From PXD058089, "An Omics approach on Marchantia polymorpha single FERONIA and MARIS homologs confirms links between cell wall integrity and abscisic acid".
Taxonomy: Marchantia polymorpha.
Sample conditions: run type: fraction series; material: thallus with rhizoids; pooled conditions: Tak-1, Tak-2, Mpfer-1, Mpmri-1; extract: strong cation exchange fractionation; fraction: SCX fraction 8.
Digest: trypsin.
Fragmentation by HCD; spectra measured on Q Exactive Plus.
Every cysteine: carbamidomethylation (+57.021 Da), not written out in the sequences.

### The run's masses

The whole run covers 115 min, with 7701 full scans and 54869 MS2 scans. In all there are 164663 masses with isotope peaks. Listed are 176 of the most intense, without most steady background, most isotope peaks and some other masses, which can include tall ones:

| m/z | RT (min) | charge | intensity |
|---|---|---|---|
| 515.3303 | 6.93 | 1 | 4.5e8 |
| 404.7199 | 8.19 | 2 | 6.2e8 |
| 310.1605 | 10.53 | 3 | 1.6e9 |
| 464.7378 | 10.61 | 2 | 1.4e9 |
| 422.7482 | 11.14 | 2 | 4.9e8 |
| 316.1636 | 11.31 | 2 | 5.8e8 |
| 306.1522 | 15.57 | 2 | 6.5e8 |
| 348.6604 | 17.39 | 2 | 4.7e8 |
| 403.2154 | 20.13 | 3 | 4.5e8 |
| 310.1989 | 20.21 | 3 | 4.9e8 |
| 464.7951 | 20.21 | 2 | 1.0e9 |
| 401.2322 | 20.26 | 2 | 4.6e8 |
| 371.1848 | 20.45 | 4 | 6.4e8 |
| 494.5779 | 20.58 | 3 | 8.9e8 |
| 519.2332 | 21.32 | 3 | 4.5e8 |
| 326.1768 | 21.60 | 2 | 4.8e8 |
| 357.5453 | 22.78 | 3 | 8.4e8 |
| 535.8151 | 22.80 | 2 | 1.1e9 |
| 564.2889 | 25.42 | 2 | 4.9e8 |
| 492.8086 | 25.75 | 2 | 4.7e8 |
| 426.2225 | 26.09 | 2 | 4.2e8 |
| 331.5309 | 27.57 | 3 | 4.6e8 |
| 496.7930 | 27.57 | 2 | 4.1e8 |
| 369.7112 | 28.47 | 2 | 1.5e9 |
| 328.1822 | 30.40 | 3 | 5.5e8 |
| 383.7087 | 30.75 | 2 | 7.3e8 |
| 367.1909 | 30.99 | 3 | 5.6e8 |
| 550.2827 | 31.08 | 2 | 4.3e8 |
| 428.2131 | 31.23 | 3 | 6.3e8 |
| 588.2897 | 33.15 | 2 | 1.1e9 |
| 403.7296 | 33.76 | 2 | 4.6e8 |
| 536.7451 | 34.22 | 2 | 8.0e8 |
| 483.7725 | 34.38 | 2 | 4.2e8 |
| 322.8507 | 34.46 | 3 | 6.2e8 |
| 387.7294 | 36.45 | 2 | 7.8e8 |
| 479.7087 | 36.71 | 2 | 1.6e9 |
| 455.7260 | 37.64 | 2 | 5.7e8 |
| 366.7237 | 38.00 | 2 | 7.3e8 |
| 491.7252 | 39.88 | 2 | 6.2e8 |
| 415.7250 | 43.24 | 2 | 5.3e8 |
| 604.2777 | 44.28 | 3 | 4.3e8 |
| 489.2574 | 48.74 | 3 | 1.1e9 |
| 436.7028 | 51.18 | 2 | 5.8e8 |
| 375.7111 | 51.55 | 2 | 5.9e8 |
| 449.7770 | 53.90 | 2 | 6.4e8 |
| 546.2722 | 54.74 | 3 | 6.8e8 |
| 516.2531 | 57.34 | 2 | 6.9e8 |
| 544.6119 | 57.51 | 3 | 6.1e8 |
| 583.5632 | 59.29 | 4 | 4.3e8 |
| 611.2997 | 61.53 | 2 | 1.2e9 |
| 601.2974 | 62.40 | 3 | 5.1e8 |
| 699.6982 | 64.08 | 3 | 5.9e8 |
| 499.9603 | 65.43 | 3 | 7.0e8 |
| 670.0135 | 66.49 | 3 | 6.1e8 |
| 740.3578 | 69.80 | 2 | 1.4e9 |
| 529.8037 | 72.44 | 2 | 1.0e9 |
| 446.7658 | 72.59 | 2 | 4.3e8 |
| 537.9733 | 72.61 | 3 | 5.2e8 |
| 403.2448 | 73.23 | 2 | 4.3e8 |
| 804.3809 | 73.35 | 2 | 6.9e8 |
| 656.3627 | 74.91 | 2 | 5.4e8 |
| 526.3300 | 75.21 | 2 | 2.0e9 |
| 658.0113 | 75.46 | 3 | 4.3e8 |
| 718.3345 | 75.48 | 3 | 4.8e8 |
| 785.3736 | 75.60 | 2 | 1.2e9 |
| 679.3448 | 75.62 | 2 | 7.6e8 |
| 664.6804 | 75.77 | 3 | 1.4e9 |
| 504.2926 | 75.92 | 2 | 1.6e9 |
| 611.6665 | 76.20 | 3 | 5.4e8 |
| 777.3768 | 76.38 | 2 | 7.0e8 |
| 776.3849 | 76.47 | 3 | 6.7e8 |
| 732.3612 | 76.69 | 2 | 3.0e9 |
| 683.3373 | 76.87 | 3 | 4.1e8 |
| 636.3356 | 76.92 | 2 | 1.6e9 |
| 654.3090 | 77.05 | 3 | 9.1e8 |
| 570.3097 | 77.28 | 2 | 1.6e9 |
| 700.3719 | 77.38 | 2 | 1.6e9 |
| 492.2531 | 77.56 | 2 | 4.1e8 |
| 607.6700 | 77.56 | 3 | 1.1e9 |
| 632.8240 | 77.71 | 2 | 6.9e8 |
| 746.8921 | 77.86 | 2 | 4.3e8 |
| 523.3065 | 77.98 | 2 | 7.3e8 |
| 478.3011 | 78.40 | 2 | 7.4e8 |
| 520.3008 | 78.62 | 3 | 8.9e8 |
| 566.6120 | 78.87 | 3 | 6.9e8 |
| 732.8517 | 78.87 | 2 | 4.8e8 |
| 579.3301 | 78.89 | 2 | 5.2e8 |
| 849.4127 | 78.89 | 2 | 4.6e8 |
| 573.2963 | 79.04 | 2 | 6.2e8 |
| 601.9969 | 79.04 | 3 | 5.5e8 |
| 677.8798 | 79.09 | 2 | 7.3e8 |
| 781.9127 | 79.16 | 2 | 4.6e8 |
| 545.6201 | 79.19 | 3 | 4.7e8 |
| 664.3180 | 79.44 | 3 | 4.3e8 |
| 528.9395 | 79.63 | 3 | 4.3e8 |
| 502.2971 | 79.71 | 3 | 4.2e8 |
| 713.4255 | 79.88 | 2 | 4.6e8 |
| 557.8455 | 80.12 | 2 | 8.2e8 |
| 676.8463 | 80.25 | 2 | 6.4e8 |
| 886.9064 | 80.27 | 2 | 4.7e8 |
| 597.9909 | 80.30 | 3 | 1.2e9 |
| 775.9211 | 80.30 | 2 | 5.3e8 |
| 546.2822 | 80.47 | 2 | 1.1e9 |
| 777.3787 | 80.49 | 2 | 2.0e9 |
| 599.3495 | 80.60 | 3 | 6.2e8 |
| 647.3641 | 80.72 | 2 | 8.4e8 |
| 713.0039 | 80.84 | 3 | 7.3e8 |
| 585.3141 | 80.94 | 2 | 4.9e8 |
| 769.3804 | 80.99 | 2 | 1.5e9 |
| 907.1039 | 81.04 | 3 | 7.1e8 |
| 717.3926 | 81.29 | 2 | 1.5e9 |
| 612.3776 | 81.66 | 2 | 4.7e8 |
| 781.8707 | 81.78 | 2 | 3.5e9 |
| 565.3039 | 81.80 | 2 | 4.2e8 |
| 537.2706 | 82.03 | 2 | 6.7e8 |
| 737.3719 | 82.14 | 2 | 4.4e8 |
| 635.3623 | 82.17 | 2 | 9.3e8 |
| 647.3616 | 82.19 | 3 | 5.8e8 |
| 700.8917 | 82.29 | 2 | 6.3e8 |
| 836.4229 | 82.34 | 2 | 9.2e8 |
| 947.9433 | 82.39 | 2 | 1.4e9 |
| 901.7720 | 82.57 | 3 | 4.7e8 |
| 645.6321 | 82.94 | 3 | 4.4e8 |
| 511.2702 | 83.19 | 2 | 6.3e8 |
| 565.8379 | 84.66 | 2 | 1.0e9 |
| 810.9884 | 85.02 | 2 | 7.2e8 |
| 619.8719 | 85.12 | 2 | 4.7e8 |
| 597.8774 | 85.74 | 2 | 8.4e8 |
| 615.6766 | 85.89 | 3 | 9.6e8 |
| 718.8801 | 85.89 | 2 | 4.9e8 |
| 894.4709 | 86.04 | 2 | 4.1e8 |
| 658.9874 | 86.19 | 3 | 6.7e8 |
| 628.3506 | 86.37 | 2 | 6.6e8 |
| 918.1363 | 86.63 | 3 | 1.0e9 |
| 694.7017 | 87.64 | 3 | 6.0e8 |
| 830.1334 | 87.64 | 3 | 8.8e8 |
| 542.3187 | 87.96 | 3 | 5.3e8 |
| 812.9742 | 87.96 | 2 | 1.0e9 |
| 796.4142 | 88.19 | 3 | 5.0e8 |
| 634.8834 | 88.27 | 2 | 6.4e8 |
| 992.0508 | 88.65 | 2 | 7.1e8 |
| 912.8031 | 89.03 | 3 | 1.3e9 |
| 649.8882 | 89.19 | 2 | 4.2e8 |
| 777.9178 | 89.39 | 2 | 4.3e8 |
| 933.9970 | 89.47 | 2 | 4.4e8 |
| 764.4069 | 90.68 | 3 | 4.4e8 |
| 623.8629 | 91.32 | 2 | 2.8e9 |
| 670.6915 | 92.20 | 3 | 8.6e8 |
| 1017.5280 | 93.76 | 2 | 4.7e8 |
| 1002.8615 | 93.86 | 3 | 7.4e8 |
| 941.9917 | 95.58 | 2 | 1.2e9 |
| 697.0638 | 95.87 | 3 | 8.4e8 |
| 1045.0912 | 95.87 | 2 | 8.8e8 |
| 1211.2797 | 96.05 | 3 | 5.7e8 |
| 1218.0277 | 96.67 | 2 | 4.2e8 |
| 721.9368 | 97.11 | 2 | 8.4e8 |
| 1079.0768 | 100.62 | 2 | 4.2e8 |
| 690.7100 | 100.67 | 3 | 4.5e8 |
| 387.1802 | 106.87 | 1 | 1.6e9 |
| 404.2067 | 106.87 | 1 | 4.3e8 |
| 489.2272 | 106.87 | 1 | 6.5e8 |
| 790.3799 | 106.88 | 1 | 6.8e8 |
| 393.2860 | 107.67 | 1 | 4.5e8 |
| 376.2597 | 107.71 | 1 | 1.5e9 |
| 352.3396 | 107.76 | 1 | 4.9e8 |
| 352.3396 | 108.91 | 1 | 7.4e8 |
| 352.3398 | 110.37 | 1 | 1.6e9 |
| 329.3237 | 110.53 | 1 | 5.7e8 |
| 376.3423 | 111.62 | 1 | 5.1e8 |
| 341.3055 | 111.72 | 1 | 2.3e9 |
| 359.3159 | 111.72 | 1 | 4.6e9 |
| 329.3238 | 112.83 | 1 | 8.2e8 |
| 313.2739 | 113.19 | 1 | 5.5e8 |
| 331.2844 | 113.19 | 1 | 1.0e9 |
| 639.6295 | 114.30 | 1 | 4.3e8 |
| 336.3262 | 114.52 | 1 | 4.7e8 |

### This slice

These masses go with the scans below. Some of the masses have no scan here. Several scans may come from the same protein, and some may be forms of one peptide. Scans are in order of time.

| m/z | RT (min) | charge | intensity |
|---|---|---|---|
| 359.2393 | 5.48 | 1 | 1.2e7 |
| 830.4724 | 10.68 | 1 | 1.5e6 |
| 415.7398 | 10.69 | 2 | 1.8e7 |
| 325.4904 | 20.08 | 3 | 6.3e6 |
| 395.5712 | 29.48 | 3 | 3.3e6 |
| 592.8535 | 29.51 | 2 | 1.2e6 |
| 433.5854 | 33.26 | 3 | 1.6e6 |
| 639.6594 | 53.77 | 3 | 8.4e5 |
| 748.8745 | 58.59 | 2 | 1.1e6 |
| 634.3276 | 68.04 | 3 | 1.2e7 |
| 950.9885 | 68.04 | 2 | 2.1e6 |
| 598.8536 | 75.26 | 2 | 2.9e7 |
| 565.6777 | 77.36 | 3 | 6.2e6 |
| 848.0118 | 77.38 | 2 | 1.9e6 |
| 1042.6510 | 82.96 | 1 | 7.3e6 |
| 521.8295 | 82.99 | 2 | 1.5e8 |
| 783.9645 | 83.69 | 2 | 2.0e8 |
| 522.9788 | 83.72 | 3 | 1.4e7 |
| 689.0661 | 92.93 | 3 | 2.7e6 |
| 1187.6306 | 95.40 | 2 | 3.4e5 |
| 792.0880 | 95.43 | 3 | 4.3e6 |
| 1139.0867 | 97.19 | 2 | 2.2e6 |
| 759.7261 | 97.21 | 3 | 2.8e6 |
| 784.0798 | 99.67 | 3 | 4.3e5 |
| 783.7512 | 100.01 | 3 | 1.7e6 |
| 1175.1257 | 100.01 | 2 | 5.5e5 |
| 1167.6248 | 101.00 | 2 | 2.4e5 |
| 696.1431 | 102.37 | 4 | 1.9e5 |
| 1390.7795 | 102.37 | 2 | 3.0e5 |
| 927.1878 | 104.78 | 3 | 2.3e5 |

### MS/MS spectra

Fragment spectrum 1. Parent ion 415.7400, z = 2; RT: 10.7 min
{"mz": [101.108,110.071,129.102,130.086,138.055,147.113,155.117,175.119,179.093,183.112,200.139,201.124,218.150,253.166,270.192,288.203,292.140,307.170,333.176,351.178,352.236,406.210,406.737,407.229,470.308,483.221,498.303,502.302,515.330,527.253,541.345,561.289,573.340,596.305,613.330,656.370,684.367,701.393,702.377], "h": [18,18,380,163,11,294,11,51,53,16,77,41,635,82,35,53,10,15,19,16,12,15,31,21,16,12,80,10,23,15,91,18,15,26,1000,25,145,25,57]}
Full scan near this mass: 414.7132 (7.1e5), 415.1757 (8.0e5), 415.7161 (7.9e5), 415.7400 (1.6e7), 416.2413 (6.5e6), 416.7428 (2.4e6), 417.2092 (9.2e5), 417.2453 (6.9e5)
Assigned peaks:
101.11 immonium K
129.10 y1-H2O
130.09 y1-NH3
147.11 y1
200.14 y2-H2O
201.12 y2-NH3
218.15 y2
253.17 b2-NH3
270.19 b2
307.17 b5++
333.18 y3
352.24 b3-NH3
406.74 parent-H2O++
407.23 parent-NH3++
470.31 a4
498.30 b4
561.29 y5
596.31 b5-NH3
613.33 b5
656.37 a6
684.37 b6
Suggested sequence: LRVEDAK [95%]
From: RuBisCO large subunit-binding protein subunit alpha, chloroplastic (AXG93_509s1240, A0A176WBB0)

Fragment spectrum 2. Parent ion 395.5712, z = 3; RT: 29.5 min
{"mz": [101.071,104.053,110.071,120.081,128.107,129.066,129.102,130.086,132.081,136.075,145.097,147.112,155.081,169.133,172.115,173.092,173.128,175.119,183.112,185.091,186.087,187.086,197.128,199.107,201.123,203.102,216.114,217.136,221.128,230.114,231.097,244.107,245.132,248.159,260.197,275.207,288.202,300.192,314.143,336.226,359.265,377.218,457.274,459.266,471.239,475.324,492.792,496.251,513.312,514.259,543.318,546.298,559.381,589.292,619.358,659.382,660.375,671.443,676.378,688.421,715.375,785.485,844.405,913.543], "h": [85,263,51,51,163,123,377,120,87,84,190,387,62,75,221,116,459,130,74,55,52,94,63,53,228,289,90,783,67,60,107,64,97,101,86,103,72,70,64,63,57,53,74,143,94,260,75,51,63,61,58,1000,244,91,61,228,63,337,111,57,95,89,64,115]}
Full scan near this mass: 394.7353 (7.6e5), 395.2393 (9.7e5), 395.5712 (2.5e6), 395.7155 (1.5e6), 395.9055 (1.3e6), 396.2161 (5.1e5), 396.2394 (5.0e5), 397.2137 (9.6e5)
Assigned peaks:
129.10 y1-H2O
130.09 y1-NH3
147.11 y1
173.13 a2
183.11 b2-H2O
201.12 b2
230.11 internal TAG
275.21 y2
300.19 internal VSI
314.14 internal AGAN
336.23 y6++
457.27 y9++
475.32 y4
492.79 y10++
496.25 b6-H2O
514.26 b6
543.32 y11++
671.44 y6
785.49 y7
913.54 y9
Suggested sequence: VTAGANPVSIKK [99%]
From: RuBisCO large subunit-binding protein subunit alpha, chloroplastic (AXG93_509s1240, A0A176WBB0)

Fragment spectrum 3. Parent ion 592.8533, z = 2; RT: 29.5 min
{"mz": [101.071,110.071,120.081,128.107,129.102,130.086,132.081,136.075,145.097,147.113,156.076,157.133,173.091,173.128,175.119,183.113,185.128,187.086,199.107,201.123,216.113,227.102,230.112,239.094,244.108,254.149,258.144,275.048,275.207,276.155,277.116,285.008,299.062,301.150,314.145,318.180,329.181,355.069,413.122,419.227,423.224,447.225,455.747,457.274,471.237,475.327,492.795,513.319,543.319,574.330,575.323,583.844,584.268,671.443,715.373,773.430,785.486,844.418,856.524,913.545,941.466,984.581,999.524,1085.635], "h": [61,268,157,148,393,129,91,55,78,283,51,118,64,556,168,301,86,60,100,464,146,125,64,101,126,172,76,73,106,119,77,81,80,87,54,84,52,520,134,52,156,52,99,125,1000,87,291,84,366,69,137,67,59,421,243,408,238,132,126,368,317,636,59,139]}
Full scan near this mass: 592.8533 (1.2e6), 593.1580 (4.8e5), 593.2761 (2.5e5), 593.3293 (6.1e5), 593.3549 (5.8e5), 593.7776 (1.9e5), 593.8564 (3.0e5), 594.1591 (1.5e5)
Same neutral mass as scan 2, at another charge and at about the same time. Recurring here: that scan's y2, y4, y6, y7, y9, y9++, y10++ and y11++.
Assigned peaks:
129.10 y1-H2O
130.09 y1-NH3
145.10 internal TA-CO
147.11 y1
173.09 internal TA
173.13 a2
183.11 b2-H2O
201.12 b2
230.11 internal TAG
254.15 b3-H2O
275.21 y2
301.15 internal TAGA
314.15 internal AGAN
329.18 b4
457.27 y9++
475.33 y4
492.80 y10++
543.32 y11++
583.84 parent-H2O++
671.44 y6
785.49 y7
856.52 y8
913.55 y9
984.58 y10
1085.64 y11
Suggested sequence: VTAGANPVSIKK [99%]
From: RuBisCO large subunit-binding protein subunit alpha, chloroplastic (AXG93_509s1240, A0A176WBB0)

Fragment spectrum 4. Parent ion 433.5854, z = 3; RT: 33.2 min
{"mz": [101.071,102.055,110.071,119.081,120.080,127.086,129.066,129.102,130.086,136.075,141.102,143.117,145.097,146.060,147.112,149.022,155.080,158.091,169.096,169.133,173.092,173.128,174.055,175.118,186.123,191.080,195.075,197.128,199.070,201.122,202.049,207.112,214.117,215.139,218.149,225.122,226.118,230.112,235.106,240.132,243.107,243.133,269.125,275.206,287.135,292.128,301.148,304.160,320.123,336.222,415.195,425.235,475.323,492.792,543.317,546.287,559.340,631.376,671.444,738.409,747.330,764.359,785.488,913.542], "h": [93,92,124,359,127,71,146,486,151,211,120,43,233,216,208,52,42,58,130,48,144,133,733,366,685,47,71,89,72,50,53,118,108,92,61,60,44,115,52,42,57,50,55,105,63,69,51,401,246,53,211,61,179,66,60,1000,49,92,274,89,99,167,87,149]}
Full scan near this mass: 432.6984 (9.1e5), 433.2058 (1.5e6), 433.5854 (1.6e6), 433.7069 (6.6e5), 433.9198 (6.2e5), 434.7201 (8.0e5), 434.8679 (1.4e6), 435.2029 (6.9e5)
Relative to scan 3, this peptide measures about 114.04 Da heavier. Recurring here: that scan's y1, y2, y4, y6, y7, y9, y10++ and y11++.
Assigned peaks:
129.10 y1-H2O
130.09 y1-NH3
147.11 y1
186.12 a2
214.12 b2
230.11 internal TAG
243.11 internal GAN
275.21 y2
301.15 internal TAGA
336.22 y6++
475.32 y4
492.79 y10++
543.32 y11++
671.44 y6
785.49 y7
913.54 y9
Suggested sequence: NVTAGANPVSIKK [99%]
From: RuBisCO large subunit-binding protein subunit alpha, chloroplastic (AXG93_509s1240, A0A176WBB0)

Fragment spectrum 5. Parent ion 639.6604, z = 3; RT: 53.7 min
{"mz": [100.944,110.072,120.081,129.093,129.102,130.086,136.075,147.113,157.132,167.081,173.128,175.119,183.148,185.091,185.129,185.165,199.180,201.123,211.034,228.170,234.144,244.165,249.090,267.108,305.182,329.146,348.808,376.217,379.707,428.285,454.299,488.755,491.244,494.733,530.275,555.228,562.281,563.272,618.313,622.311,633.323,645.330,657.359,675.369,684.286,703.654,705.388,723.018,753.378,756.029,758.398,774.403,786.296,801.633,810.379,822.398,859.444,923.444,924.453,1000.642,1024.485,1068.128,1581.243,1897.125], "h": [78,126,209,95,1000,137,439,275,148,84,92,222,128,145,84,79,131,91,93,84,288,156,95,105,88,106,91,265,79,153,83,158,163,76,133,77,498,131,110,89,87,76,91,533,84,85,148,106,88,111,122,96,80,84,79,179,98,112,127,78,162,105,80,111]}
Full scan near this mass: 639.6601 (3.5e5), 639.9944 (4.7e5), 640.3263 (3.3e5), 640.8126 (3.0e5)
Assigned peaks:
129.10 y1-H2O
130.09 y1-NH3
136.08 immonium Y
147.11 y1
157.13 internal IA-CO
173.13 internal VT-CO
185.13 internal IA
201.12 internal VT
228.17 b2
234.14 y2
249.09 internal TM[Oxidation]
305.18 y3
329.15 internal ADAA
376.22 y4
428.29 b4
488.76 b9-H2O++
491.24 y5
562.28 y6
563.27 y11++
657.36 y7-H2O
675.37 y7
705.39 b6
758.40 y8-CH4SO
774.40 b7-H2O
822.40 y8
859.44 y9-CH4SO
923.44 y9
924.45 y9 13C
1024.49 y10
Suggested sequence: KVTVYNSTTTM[Oxidation]IADAASK [99%]
From: RuBisCO large subunit-binding protein subunit alpha, chloroplastic (AXG93_509s1240, A0A176WBB0)

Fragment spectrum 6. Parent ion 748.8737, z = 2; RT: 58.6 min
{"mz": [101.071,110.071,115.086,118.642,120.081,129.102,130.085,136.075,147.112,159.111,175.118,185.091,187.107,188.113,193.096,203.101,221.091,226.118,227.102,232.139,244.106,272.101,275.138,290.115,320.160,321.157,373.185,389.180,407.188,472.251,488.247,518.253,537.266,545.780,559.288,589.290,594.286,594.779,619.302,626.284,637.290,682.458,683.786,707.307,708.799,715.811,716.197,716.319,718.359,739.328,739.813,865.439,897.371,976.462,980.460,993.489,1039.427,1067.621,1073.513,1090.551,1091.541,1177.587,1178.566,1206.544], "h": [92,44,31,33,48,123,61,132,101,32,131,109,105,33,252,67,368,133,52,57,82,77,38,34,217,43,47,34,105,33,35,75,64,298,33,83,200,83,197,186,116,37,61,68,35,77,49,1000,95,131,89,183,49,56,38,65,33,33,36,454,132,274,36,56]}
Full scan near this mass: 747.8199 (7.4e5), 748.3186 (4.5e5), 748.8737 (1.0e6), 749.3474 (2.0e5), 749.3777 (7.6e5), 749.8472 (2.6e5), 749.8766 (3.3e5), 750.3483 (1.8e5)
Assigned peaks:
101.07 immonium Q
120.08 immonium F
129.10 y1-H2O
130.09 y1-NH3
136.08 immonium Y
147.11 y1
159.11 internal VS-CO
185.09 internal SP
187.11 internal VS
193.10 a2
221.09 b2
226.12 internal PQ
320.16 b3
373.19 internal PQF
389.18 b4-H2O
407.19 b4
472.25 internal PQFV
488.25 y8-H2O++
518.25 y4
537.27 y9-NH3++
545.78 y9++
589.29 y10++
619.30 y5
718.36 y6
865.44 y7
976.46 y8-NH3
993.49 y8
1073.51 y9-NH3
1090.55 y9
1177.59 y10
Suggested sequence: GYVSPQFVTNQEK [99%]
From: RuBisCO large subunit-binding protein subunit alpha, chloroplastic (AXG93_509s1240, A0A176WBB0)

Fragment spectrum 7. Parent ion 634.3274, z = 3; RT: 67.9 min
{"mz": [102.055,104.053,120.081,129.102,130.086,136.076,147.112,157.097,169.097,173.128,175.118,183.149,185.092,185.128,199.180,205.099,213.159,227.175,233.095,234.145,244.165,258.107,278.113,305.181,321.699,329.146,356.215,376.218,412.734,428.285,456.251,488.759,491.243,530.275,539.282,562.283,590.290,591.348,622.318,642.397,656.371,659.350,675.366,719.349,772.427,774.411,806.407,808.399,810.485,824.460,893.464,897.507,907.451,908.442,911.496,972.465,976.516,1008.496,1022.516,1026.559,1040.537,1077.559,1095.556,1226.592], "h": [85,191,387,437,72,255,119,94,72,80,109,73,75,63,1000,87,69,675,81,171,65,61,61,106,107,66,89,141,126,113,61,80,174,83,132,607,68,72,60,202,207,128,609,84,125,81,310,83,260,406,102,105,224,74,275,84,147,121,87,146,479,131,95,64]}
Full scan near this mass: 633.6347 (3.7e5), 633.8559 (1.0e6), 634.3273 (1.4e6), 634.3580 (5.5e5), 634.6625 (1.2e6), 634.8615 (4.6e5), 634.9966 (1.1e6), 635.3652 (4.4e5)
Relative to scan 5, this peptide measures about 16.00 Da lighter. Recurring here: scan 5's b4, y1, y2, y3, y4, y5, y6 and y7. Moved by the same mass: scan 5's y8 to 806.41, y9 to 907.45, y10 to 1008.50.
Assigned peaks:
104.05 immonium M
129.10 y1-H2O
130.09 y1-NH3
136.08 immonium Y
147.11 y1
234.15 y2
258.11 internal ADA
305.18 y3
329.15 internal ADAA
376.22 y4
428.29 b4
488.76 b9-H2O++
491.24 y5
539.28 b10-H2O++
562.28 y6
591.35 b5
675.37 y7
774.41 b7-H2O
806.41 y8
893.46 b8
907.45 y9
976.52 b9-H2O
1008.50 y10
1077.56 b10-H2O
1095.56 b10
1226.59 b11
Suggested sequence: KVTVYNSTTTMIADAASK [99%]
From: RuBisCO large subunit-binding protein subunit alpha, chloroplastic (AXG93_509s1240, A0A176WBB0)

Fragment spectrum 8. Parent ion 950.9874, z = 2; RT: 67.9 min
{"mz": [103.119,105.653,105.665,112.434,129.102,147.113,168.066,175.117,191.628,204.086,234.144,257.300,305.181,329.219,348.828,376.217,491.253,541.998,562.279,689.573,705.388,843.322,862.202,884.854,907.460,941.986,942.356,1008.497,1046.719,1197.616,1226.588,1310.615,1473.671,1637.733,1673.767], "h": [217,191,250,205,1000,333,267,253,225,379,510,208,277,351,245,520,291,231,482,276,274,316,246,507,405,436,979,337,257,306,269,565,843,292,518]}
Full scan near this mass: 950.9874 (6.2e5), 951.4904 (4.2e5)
Same neutral mass as scan 7, at another charge and at about the same time. Recurring here: scan 7's y1, y2, y3, y4, y5, y6, y9 and y10.
Assigned peaks:
129.10 y1-H2O
147.11 y1
234.14 y2
305.18 y3
329.22 b3
376.22 y4
491.25 y5
562.28 y6
705.39 b6
907.46 y9
941.99 parent-H2O++
1008.50 y10
1226.59 b11
1310.62 y13
1473.67 y14
1673.77 y16
Suggested sequence: KVTVYNSTTTMIADAASK [99%]
From: RuBisCO large subunit-binding protein subunit alpha, chloroplastic (AXG93_509s1240, A0A176WBB0)

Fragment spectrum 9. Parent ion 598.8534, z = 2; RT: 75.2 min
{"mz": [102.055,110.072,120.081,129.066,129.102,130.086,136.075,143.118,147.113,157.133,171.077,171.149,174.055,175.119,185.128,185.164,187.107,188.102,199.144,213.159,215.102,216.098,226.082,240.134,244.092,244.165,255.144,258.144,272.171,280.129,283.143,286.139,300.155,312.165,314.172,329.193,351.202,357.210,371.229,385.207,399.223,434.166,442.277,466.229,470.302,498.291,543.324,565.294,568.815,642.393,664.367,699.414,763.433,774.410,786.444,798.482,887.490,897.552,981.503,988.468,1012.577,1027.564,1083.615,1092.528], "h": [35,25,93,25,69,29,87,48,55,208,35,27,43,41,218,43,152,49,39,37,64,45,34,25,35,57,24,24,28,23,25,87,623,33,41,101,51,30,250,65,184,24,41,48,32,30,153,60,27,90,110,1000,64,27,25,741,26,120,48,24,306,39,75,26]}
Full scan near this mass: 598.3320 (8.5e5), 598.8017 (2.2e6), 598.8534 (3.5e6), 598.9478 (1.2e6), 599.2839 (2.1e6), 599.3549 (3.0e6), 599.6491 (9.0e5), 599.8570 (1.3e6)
Assigned peaks:
157.13 a2
171.15 internal VV-CO
175.12 y1
185.13 b2
187.11 internal DV-CO
199.14 internal VV
215.10 internal DV
240.13 internal GVT-H2O
255.14 y2-NH3
258.14 internal GVT
272.17 y2
286.14 internal ADV
300.16 b3
312.17 y3-NH3
314.17 internal DVV
329.19 y3
357.21 internal VGVT
371.23 a4
385.21 internal ADVV
399.22 b4
442.28 y4
498.29 b5
543.32 y5
642.39 y6
699.41 y7
798.48 y8
897.55 y9
1012.58 y10
1083.62 y11
Suggested sequence: LADVVGVTLGPR [99%]
From: RuBisCO large subunit-binding protein subunit alpha, chloroplastic (AXG93_509s1240, A0A176WBB0)

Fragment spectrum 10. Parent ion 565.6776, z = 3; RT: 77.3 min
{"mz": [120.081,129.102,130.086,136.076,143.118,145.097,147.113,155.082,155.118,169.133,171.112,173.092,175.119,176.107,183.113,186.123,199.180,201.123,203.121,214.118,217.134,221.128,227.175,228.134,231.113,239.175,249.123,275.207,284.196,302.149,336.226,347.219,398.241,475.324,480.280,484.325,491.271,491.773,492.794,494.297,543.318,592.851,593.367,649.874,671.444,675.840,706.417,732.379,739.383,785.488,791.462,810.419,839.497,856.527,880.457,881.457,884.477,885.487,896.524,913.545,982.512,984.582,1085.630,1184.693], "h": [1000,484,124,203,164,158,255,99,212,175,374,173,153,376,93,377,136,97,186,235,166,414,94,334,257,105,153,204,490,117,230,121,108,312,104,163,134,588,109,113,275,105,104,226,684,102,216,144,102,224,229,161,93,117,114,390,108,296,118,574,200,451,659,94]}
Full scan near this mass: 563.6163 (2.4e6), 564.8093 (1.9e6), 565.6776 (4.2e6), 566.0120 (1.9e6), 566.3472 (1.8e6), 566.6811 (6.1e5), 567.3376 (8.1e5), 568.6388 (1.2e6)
Against scan 4, this peptide measures about 396.28 Da heavier. Recurring here: scan 4's y2, y4, y6, y6++, y7, y9, y10++ and y11++.
Assigned peaks:
129.10 y1-H2O
130.09 y1-NH3
143.12 a2
145.10 internal TA-CO
147.11 y1
155.08 internal TA-H2O
171.11 b2
173.09 internal TA
183.11 internal VT-H2O
186.12 internal NV-CO
199.18 internal LL-CO
201.12 internal VT
214.12 internal NV
227.18 internal LL
228.13 internal LN
275.21 y2
284.20 b3
336.23 y6++
398.24 internal GLLN
475.32 y4
492.79 y10++
494.30 b5-NH3
543.32 y11++
592.85 y12++
593.37 b6-NH3
649.87 y13++
671.44 y6
706.42 y14++
785.49 y7
791.46 y16++
839.50 b9
856.53 y8
896.52 y9-NH3
913.55 y9
984.58 y10
1085.63 y11
1184.69 y12
Suggested sequence: LGLLNVTAGANPVSIKK [99%]
From: RuBisCO large subunit-binding protein subunit alpha, chloroplastic (AXG93_509s1240, A0A176WBB0)

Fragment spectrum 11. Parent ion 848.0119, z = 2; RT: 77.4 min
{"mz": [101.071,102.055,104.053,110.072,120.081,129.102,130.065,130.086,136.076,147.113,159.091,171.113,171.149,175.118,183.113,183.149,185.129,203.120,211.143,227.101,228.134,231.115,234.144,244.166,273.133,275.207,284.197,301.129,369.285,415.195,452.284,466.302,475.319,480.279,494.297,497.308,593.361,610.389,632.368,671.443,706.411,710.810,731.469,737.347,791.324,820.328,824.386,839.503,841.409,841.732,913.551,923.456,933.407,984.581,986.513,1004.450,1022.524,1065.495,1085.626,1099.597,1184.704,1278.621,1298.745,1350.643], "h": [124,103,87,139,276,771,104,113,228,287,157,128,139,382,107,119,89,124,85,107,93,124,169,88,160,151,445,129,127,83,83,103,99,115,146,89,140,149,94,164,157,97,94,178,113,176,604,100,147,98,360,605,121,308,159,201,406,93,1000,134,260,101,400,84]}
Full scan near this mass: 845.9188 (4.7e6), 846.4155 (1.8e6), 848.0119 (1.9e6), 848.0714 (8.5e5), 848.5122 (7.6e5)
The same neutral mass as scan 10, in a different charge state and at about the same time. Shared peaks include that scan's y2, y4, y6, y9, y10, y11, y12 and y14++.
Assigned peaks:
129.10 y1-H2O
130.09 y1-NH3
147.11 y1
171.11 b2
275.21 y2
284.20 b3
475.32 y4
494.30 b5-NH3
593.36 b6-NH3
610.39 b6
671.44 y6
706.41 y14++
839.50 b9
913.55 y9
984.58 y10
1085.63 y11
1184.70 y12
1298.75 y13
Suggested sequence: LGLLNVTAGANPVSIKK [99%]
From: RuBisCO large subunit-binding protein subunit alpha, chloroplastic (AXG93_509s1240, A0A176WBB0)

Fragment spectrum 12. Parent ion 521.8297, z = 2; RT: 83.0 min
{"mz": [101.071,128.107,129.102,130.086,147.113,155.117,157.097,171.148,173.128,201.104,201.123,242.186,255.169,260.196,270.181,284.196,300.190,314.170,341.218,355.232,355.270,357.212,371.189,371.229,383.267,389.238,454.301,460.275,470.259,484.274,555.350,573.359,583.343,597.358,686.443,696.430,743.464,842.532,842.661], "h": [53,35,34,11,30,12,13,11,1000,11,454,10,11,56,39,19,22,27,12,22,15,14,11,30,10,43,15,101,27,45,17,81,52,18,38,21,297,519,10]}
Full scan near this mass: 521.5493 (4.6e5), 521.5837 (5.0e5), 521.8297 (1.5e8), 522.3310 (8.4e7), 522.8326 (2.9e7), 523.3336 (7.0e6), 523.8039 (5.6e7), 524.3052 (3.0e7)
Assigned peaks:
129.10 y1-H2O
130.09 y1-NH3
147.11 y1
157.10 internal VG
173.13 a2
201.12 b2
242.19 y2-H2O
260.20 y2
270.18 internal VGL
284.20 internal GLI
300.19 b3
314.17 internal IAE
355.23 internal GLIA
357.21 b4
371.23 y3-H2O
383.27 internal VGLI
389.24 y3
460.28 y4
555.35 y5-H2O
573.36 y5
686.44 y6
743.46 y7
842.53 y8
Suggested sequence: TVVGLIAELK [99%]
From: RuBisCO large subunit-binding protein subunit alpha, chloroplastic (AXG93_509s1240, A0A176WBB0)

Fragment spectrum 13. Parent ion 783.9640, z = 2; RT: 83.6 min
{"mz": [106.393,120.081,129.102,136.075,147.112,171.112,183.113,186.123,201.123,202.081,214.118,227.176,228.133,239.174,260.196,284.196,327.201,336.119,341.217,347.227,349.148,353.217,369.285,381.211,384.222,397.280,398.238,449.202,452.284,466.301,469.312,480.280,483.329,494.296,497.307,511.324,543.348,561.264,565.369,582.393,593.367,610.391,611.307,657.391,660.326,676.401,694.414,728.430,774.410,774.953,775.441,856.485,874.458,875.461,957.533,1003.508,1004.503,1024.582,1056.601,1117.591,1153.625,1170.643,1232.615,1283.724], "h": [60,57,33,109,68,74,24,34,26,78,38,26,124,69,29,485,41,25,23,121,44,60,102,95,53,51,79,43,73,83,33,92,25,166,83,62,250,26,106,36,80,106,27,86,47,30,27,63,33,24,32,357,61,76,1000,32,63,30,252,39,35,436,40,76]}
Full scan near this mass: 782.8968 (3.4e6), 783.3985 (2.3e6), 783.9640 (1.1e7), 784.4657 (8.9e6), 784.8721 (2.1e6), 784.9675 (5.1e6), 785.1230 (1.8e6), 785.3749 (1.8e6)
Relative to scan 11, this peptide measures about 128.10 Da lighter. Shared peaks include scan 11's b2, b3, b6 and y1. Moved by the same mass: that scan's y4 to 347.23 (y3 here), y6 to 543.35 (y5 here), y10 to 856.49 (y9 here), y11 to 957.53 (y10 here), y12 to 1056.60 (y11 here).
Assigned peaks:
129.10 y1-H2O
147.11 y1
171.11 b2
183.11 internal VT-H2O
186.12 internal NV-CO
201.12 internal VT
214.12 internal NV
227.18 internal LL
228.13 internal LN
260.20 y2
284.20 b3
327.20 internal LNV
341.22 internal LLN
347.23 y3
369.29 a4
384.22 y8-H2O++
397.28 b4
398.24 internal GLLN
483.33 a5
494.30 b5-NH3
511.32 b5
543.35 y5
582.39 a6
593.37 b6-NH3
610.39 b6
657.39 y6
694.41 b7-NH3
728.43 y7
774.95 parent-H2O++
775.44 parent-NH3++
856.49 y9
957.53 y10
1024.58 b11
1056.60 y11
1153.63 y12-NH3
1170.64 y12
1283.72 y13
Suggested sequence: LGLLNVTAGANPVSIK [99%]
From: RuBisCO large subunit-binding protein subunit alpha, chloroplastic (AXG93_509s1240, A0A176WBB0)
Another precursor seems to contribute: LGYDLETIVEQER (2+), giving b4 449.20, y4 561.26, y5 660.33, y7 874.46, y8 1003.51

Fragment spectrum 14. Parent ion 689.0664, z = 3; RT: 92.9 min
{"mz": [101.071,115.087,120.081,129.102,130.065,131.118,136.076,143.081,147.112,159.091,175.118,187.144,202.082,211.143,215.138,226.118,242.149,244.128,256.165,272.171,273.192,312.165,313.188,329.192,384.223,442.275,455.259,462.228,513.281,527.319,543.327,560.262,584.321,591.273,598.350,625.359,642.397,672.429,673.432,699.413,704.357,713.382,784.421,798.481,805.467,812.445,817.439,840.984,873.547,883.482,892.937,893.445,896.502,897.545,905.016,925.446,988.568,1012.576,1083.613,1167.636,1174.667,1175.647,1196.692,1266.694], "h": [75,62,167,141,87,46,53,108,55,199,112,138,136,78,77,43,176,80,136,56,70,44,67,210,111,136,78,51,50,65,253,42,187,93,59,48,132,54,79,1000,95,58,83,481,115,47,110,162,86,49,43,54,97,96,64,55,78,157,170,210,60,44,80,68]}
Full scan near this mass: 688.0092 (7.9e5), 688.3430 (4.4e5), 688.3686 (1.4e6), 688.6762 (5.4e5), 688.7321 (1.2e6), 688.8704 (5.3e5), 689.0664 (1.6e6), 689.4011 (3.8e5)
Assigned peaks:
101.07 immonium Q
115.09 a2
143.08 b2
175.12 y1
187.14 internal TL-CO
215.14 internal TL
242.15 internal LQ
244.13 internal DK
256.17 b3
272.17 y2
312.17 y3-NH3
313.19 y6-NH3++
329.19 y3
384.22 b4
442.28 y4
455.26 b5
543.33 y5
584.32 b12++
625.36 b7
642.40 y6
699.41 y7
798.48 y8
805.47 y16++
840.98 y17++
896.50 y18-NH3++
897.55 y9
905.02 y18++
988.57 y20-NH3++
1012.58 y10
1083.61 y11
1167.64 b12
1196.69 y12
1266.69 b13
Suggested sequence: AALQAGIDKLADVVGVTLGPR with an M+1 precursor [99%]
From: RuBisCO large subunit-binding protein subunit alpha, chloroplastic (AXG93_509s1240, A0A176WBB0)

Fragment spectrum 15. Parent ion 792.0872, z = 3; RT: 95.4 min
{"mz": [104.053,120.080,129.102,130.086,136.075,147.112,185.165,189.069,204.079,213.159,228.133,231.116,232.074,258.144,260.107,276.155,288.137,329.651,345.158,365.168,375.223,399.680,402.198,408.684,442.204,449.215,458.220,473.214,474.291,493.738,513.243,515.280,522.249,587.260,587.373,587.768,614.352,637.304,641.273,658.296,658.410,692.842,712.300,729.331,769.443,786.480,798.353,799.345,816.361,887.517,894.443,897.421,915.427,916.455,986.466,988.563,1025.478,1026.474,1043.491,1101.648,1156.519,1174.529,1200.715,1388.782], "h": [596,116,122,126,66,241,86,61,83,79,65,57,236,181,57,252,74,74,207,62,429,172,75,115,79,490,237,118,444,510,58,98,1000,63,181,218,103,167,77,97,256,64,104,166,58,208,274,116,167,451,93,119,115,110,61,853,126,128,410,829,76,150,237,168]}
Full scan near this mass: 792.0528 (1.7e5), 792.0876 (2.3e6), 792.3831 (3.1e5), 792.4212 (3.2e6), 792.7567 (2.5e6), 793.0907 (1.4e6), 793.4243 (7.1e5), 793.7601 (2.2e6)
Assigned peaks:
104.05 immonium M
129.10 y1-H2O
130.09 y1-NH3
147.11 y1
185.17 internal VL-CO
189.07 internal GM
204.08 a2
213.16 internal VL
228.13 internal VAG
231.12 internal MV
232.07 b2
258.14 y2-H2O
260.11 internal AGM
276.16 y2
288.14 internal GMV
345.16 b3
375.22 y3
402.20 internal TTQA
473.21 b4
474.29 y4
587.26 b5
587.37 y5
641.27 b6-NH3
658.30 b6
658.41 y6
712.30 b7-NH3
729.33 b7
769.44 y7-NH3
798.35 b8-H2O
816.36 b8
887.52 y8
897.42 b9-H2O
915.43 b9
986.47 b10
988.56 y9
1025.48 b11-H2O
1026.47 b11-H2O 13C
1043.49 b11
1101.65 y10
1156.52 b12-H2O
1174.53 b12
1200.72 y11
1388.78 y13
Suggested sequence: CALQNAASVAGMVLTTQAIVVEK [99%]
From: RuBisCO large subunit-binding protein subunit alpha, chloroplastic (AXG93_509s1240, A0A176WBB0)

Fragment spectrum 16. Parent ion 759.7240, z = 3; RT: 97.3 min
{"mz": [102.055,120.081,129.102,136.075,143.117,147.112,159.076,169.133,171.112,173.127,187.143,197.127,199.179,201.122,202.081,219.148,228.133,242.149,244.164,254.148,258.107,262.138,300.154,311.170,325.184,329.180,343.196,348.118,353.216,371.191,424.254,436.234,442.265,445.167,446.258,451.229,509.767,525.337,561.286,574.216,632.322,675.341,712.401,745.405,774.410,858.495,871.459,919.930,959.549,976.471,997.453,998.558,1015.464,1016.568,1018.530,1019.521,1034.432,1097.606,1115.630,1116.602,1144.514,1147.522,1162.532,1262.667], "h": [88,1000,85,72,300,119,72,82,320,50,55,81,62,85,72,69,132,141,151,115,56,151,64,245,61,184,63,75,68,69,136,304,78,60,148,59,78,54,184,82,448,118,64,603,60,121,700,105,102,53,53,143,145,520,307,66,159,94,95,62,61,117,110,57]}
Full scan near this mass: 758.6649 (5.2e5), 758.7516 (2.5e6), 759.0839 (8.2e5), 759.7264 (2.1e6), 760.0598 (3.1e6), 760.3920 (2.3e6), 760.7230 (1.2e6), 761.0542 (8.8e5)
Assigned peaks:
102.06 immonium E
120.08 immonium F
129.10 y1-H2O
143.12 a2
147.11 y1
159.08 internal AS
171.11 b2
173.13 internal SI-CO
201.12 internal SI
242.15 b3
258.11 internal ADA
262.14 y2
300.15 internal IAD
311.17 b4-H2O
329.18 b4
371.19 internal IADA
424.25 b5-H2O
442.27 b5
446.26 y4
561.29 y5
632.32 y6
745.41 y7
858.50 y8
997.45 b11-H2O
1015.46 b11
1016.57 y10
1097.61 y11-H2O
1115.63 y11
1144.51 b12-H2O
1162.53 b12
Suggested sequence: AVASISAGNDEFVGTLIADAIDK [99%]
From: RuBisCO large subunit-binding protein subunit alpha, chloroplastic (AXG93_509s1240, A0A176WBB0)

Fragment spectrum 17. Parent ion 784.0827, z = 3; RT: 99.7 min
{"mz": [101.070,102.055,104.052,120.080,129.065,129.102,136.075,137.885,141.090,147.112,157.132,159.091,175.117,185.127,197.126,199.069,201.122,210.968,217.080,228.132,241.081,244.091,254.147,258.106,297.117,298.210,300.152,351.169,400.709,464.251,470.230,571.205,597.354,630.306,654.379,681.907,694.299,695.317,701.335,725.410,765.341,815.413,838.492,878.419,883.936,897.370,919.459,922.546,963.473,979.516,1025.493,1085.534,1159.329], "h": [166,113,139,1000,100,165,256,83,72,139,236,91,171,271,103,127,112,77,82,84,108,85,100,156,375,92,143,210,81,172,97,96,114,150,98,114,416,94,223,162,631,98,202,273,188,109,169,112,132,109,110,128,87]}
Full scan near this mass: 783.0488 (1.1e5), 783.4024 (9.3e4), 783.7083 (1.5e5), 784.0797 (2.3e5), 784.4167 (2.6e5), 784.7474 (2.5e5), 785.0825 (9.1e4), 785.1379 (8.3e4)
Assigned peaks:
101.07 immonium Q
102.06 immonium E
104.05 immonium M
120.08 immonium F
129.10 y1-H2O
147.11 y1
157.13 a2
185.13 b2
199.07 internal SE-H2O
217.08 internal SE
244.09 internal QD
298.21 b3
300.15 internal DIA
351.17 y3
464.25 y4
630.31 y6-CH4SO
654.38 b6
694.30 y6
725.41 b7
765.34 y7
838.49 b8
878.42 y8
1025.49 y9
Suggested sequence: ALLQDIAILTGSEFLAN[Deamidated]DLGM[Oxidation]K [85%] or none of these [15%]
From: RuBisCO large subunit-binding protein subunit alpha, chloroplastic (AXG93_509s1240, A0A176WBB0)

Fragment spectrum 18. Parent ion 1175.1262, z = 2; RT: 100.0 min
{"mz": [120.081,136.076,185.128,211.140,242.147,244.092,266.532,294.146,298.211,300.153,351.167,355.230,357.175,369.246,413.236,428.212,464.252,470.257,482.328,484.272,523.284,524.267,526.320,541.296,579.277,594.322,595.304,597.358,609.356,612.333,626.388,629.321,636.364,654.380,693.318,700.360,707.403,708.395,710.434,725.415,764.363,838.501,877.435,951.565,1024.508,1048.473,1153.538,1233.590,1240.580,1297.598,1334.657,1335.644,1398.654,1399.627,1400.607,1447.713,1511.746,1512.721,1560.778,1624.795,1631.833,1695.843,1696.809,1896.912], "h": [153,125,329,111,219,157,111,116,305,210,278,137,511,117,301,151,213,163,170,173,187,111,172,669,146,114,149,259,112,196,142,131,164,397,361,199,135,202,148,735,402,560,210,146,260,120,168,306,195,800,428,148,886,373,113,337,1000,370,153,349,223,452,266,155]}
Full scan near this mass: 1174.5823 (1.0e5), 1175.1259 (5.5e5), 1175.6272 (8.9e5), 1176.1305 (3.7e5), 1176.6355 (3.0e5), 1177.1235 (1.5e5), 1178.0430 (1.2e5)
Relative to scan 17, the neutral mass is about 0.99 Da lighter. Shared peaks include scan 17's b2, b3, b6, b7, b8, y3 and y4. Moved by the same mass: that scan's y6 to 693.32, y7 to 764.36, y8 to 877.44, y9 to 1024.51.
Assigned peaks:
120.08 immonium F
185.13 b2
242.15 internal LQ
244.09 internal QD
294.15 y2
298.21 b3
300.15 internal DIA
351.17 y3
355.23 internal LLQ
357.18 internal LQD
413.24 internal DIAI
428.21 internal QDIA
464.25 y4
470.26 internal LLQD
523.28 b5-H2O
524.27 b5-NH3
541.30 b5
579.28 y5
626.39 a6
629.32 y6-CH4SO
636.36 b6-H2O
654.38 b6
693.32 y6
700.36 y7-CH4SO
707.40 b7-H2O
708.40 b7-NH3
725.42 b7
764.36 y7
838.50 b8
877.44 y8
1024.51 y9
1153.54 y10
1240.58 y11
1297.60 y12
1334.66 y13-CH4SO
1398.65 y13
1511.75 y14
1624.80 y15
1695.84 y16
Suggested sequence: ALLQDIAILTGSEFLANDLGM[Oxidation]K [98%]
From: RuBisCO large subunit-binding protein subunit alpha, chloroplastic (AXG93_509s1240, A0A176WBB0)

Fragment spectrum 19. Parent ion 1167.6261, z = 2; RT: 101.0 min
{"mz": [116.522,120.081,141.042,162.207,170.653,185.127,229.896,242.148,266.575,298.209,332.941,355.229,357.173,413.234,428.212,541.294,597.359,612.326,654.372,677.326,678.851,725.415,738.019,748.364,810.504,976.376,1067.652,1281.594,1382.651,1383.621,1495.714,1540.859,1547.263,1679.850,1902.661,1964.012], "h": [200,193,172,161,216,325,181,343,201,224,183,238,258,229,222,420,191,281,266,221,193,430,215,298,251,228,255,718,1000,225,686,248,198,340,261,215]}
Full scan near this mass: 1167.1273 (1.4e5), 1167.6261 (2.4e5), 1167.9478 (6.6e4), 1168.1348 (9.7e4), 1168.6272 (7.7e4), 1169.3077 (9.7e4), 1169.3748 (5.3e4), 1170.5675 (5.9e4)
Assigned peaks:
120.08 immonium F
185.13 b2
242.15 internal LQ
298.21 b3
355.23 internal LLQ
357.17 internal LQD
413.23 internal DIAI
428.21 internal QDIA
541.29 b5
654.37 b6
677.33 y6
725.42 b7
748.36 y7
1281.59 y12
1382.65 y13
1495.71 y14
1679.85 y16
Suggested sequence: ALLQDIAILTGSEFLANDLGMK with an M+1 precursor [90%]
From: RuBisCO large subunit-binding protein subunit alpha, chloroplastic (AXG93_509s1240, A0A176WBB0)

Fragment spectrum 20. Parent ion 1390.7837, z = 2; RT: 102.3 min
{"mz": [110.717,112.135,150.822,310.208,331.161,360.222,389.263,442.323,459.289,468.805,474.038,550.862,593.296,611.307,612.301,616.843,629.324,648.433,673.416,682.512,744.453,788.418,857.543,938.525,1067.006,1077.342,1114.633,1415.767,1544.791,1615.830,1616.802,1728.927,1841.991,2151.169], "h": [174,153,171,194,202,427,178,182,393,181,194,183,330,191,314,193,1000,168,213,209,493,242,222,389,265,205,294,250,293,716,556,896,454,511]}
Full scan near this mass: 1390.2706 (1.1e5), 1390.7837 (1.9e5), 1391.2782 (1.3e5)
Assigned peaks:
310.21 internal PLV
331.16 b3
360.22 y3
459.29 y4
611.31 b6-H2O
612.30 b6-NH3
629.32 b6
673.42 y6
744.45 y7
857.54 y8
938.53 b9
1114.63 y11
1415.77 y14
1544.79 y15
1615.83 y16
1728.93 y17
1841.99 y18
2151.17 y21
Suggested sequence: TTQLNAPLVIIAEDVSGEALATLVVNK with an M+1 precursor [99%]
From: RuBisCO large subunit-binding protein subunit alpha, chloroplastic (AXG93_509s1240, A0A176WBB0)

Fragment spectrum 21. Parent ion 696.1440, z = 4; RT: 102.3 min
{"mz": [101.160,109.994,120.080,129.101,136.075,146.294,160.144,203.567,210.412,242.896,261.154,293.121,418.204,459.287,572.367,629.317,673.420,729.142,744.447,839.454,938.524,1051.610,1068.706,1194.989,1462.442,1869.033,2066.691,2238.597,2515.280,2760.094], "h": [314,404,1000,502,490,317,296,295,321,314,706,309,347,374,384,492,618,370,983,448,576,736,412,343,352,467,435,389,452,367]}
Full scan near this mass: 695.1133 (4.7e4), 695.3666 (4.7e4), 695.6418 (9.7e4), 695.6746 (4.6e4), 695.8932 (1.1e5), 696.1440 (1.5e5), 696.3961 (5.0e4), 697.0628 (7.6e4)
Assigned peaks:
129.10 y1-H2O
261.15 y2
459.29 y4
572.37 y5
629.32 b6
673.42 y6
744.45 y7
839.45 b8
938.52 b9
1051.61 b10
Suggested sequence: TTQLNAPLVIIAEDVSGEALATLVVNK with an M+2 precursor [90%]
From: RuBisCO large subunit-binding protein subunit alpha, chloroplastic (AXG93_509s1240, A0A176WBB0)

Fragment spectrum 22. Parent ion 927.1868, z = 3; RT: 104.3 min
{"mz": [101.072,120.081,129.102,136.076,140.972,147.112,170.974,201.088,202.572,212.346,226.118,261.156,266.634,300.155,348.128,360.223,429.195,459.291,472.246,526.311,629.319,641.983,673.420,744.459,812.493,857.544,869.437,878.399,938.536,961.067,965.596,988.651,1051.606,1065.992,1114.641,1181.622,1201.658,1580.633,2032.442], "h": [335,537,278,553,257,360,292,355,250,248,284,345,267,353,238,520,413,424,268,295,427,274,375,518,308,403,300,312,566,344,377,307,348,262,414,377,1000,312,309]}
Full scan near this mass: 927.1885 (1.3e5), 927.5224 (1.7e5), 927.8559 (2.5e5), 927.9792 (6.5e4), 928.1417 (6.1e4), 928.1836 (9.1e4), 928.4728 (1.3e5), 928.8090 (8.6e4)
Assigned peaks:
101.07 immonium Q
129.10 y1-H2O
147.11 y1
261.16 y2
360.22 y3
429.20 internal IAED
459.29 y4
629.32 b6
673.42 y6
744.46 y7
857.54 y8
938.54 b9
1051.61 b10
1114.64 y11
1201.66 y12
Suggested sequence: TTQLNAPLVIIAEDVSGEALATLVVNK [90%]
From: RuBisCO large subunit-binding protein subunit alpha, chloroplastic (AXG93_509s1240, A0A176WBB0)

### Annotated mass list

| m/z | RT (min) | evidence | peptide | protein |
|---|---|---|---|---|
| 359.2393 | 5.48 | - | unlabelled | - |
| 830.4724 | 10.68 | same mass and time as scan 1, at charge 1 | LRVEDAK | RuBisCO large subunit-binding protein subunit alpha, chloroplastic (A0A176WBB0) |
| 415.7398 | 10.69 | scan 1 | LRVEDAK | RuBisCO large subunit-binding protein subunit alpha, chloroplastic (A0A176WBB0) |
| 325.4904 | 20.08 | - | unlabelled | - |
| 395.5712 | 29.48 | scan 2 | VTAGANPVSIKK | RuBisCO large subunit-binding protein subunit alpha, chloroplastic (A0A176WBB0) |
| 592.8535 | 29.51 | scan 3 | VTAGANPVSIKK | RuBisCO large subunit-binding protein subunit alpha, chloroplastic (A0A176WBB0) |
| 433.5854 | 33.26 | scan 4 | NVTAGANPVSIKK | RuBisCO large subunit-binding protein subunit alpha, chloroplastic (A0A176WBB0) |
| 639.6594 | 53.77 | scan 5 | KVTVYNSTTTM[Oxidation]IADAASK | RuBisCO large subunit-binding protein subunit alpha, chloroplastic (A0A176WBB0) |
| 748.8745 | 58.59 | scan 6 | GYVSPQFVTNQEK | RuBisCO large subunit-binding protein subunit alpha, chloroplastic (A0A176WBB0) |
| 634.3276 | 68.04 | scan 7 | KVTVYNSTTTMIADAASK | RuBisCO large subunit-binding protein subunit alpha, chloroplastic (A0A176WBB0) |
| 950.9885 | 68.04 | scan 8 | KVTVYNSTTTMIADAASK | RuBisCO large subunit-binding protein subunit alpha, chloroplastic (A0A176WBB0) |
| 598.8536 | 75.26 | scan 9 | LADVVGVTLGPR | RuBisCO large subunit-binding protein subunit alpha, chloroplastic (A0A176WBB0) |
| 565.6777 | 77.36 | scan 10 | LGLLNVTAGANPVSIKK | RuBisCO large subunit-binding protein subunit alpha, chloroplastic (A0A176WBB0) |
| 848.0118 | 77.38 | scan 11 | LGLLNVTAGANPVSIKK | RuBisCO large subunit-binding protein subunit alpha, chloroplastic (A0A176WBB0) |
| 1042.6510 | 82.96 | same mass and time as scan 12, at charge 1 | TVVGLIAELK | RuBisCO large subunit-binding protein subunit alpha, chloroplastic (A0A176WBB0) |
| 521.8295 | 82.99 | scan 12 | TVVGLIAELK | RuBisCO large subunit-binding protein subunit alpha, chloroplastic (A0A176WBB0) |
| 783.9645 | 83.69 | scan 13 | LGLLNVTAGANPVSIK | RuBisCO large subunit-binding protein subunit alpha, chloroplastic (A0A176WBB0) |
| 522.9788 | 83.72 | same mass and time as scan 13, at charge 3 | LGLLNVTAGANPVSIK | RuBisCO large subunit-binding protein subunit alpha, chloroplastic (A0A176WBB0) |
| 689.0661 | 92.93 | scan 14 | AALQAGIDKLADVVGVTLGPR with an M+1 precursor | RuBisCO large subunit-binding protein subunit alpha, chloroplastic (A0A176WBB0) |
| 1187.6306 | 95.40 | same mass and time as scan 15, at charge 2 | CALQNAASVAGMVLTTQAIVVEK | RuBisCO large subunit-binding protein subunit alpha, chloroplastic (A0A176WBB0) |
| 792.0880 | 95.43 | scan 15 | CALQNAASVAGMVLTTQAIVVEK | RuBisCO large subunit-binding protein subunit alpha, chloroplastic (A0A176WBB0) |
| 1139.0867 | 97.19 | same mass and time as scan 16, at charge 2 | AVASISAGNDEFVGTLIADAIDK | RuBisCO large subunit-binding protein subunit alpha, chloroplastic (A0A176WBB0) |
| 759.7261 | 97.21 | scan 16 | AVASISAGNDEFVGTLIADAIDK | RuBisCO large subunit-binding protein subunit alpha, chloroplastic (A0A176WBB0) |
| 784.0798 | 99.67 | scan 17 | ALLQDIAILTGSEFLAN[Deamidated]DLGM[Oxidation]K | RuBisCO large subunit-binding protein subunit alpha, chloroplastic (A0A176WBB0) |
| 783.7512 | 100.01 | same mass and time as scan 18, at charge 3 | ALLQDIAILTGSEFLANDLGM[Oxidation]K | RuBisCO large subunit-binding protein subunit alpha, chloroplastic (A0A176WBB0) |
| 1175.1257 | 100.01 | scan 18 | ALLQDIAILTGSEFLANDLGM[Oxidation]K | RuBisCO large subunit-binding protein subunit alpha, chloroplastic (A0A176WBB0) |
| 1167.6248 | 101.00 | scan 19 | ALLQDIAILTGSEFLANDLGMK with an M+1 precursor | RuBisCO large subunit-binding protein subunit alpha, chloroplastic (A0A176WBB0) |
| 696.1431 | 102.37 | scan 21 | TTQLNAPLVIIAEDVSGEALATLVVNK with an M+2 precursor | RuBisCO large subunit-binding protein subunit alpha, chloroplastic (A0A176WBB0) |
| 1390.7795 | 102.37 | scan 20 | TTQLNAPLVIIAEDVSGEALATLVVNK with an M+1 precursor | RuBisCO large subunit-binding protein subunit alpha, chloroplastic (A0A176WBB0) |
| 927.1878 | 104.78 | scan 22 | TTQLNAPLVIIAEDVSGEALATLVVNK | RuBisCO large subunit-binding protein subunit alpha, chloroplastic (A0A176WBB0) |

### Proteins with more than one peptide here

- Scans 1, 2, 3, 4, 5, 6, 7, 8, 9, 10, 11, 12, 13, 14, 15, 16, 17, 18, 19, 20, 21 and 22: 14 peptides of RuBisCO large subunit-binding protein subunit alpha, chloroplastic (AXG93_509s1240, A0A176WBB0). These scans cover residues 78-98, 165-181, 186-195, 209-231, 261-273, 303-329, 350-371, 385-402, 457-463 and 567-589 of its 605 residues.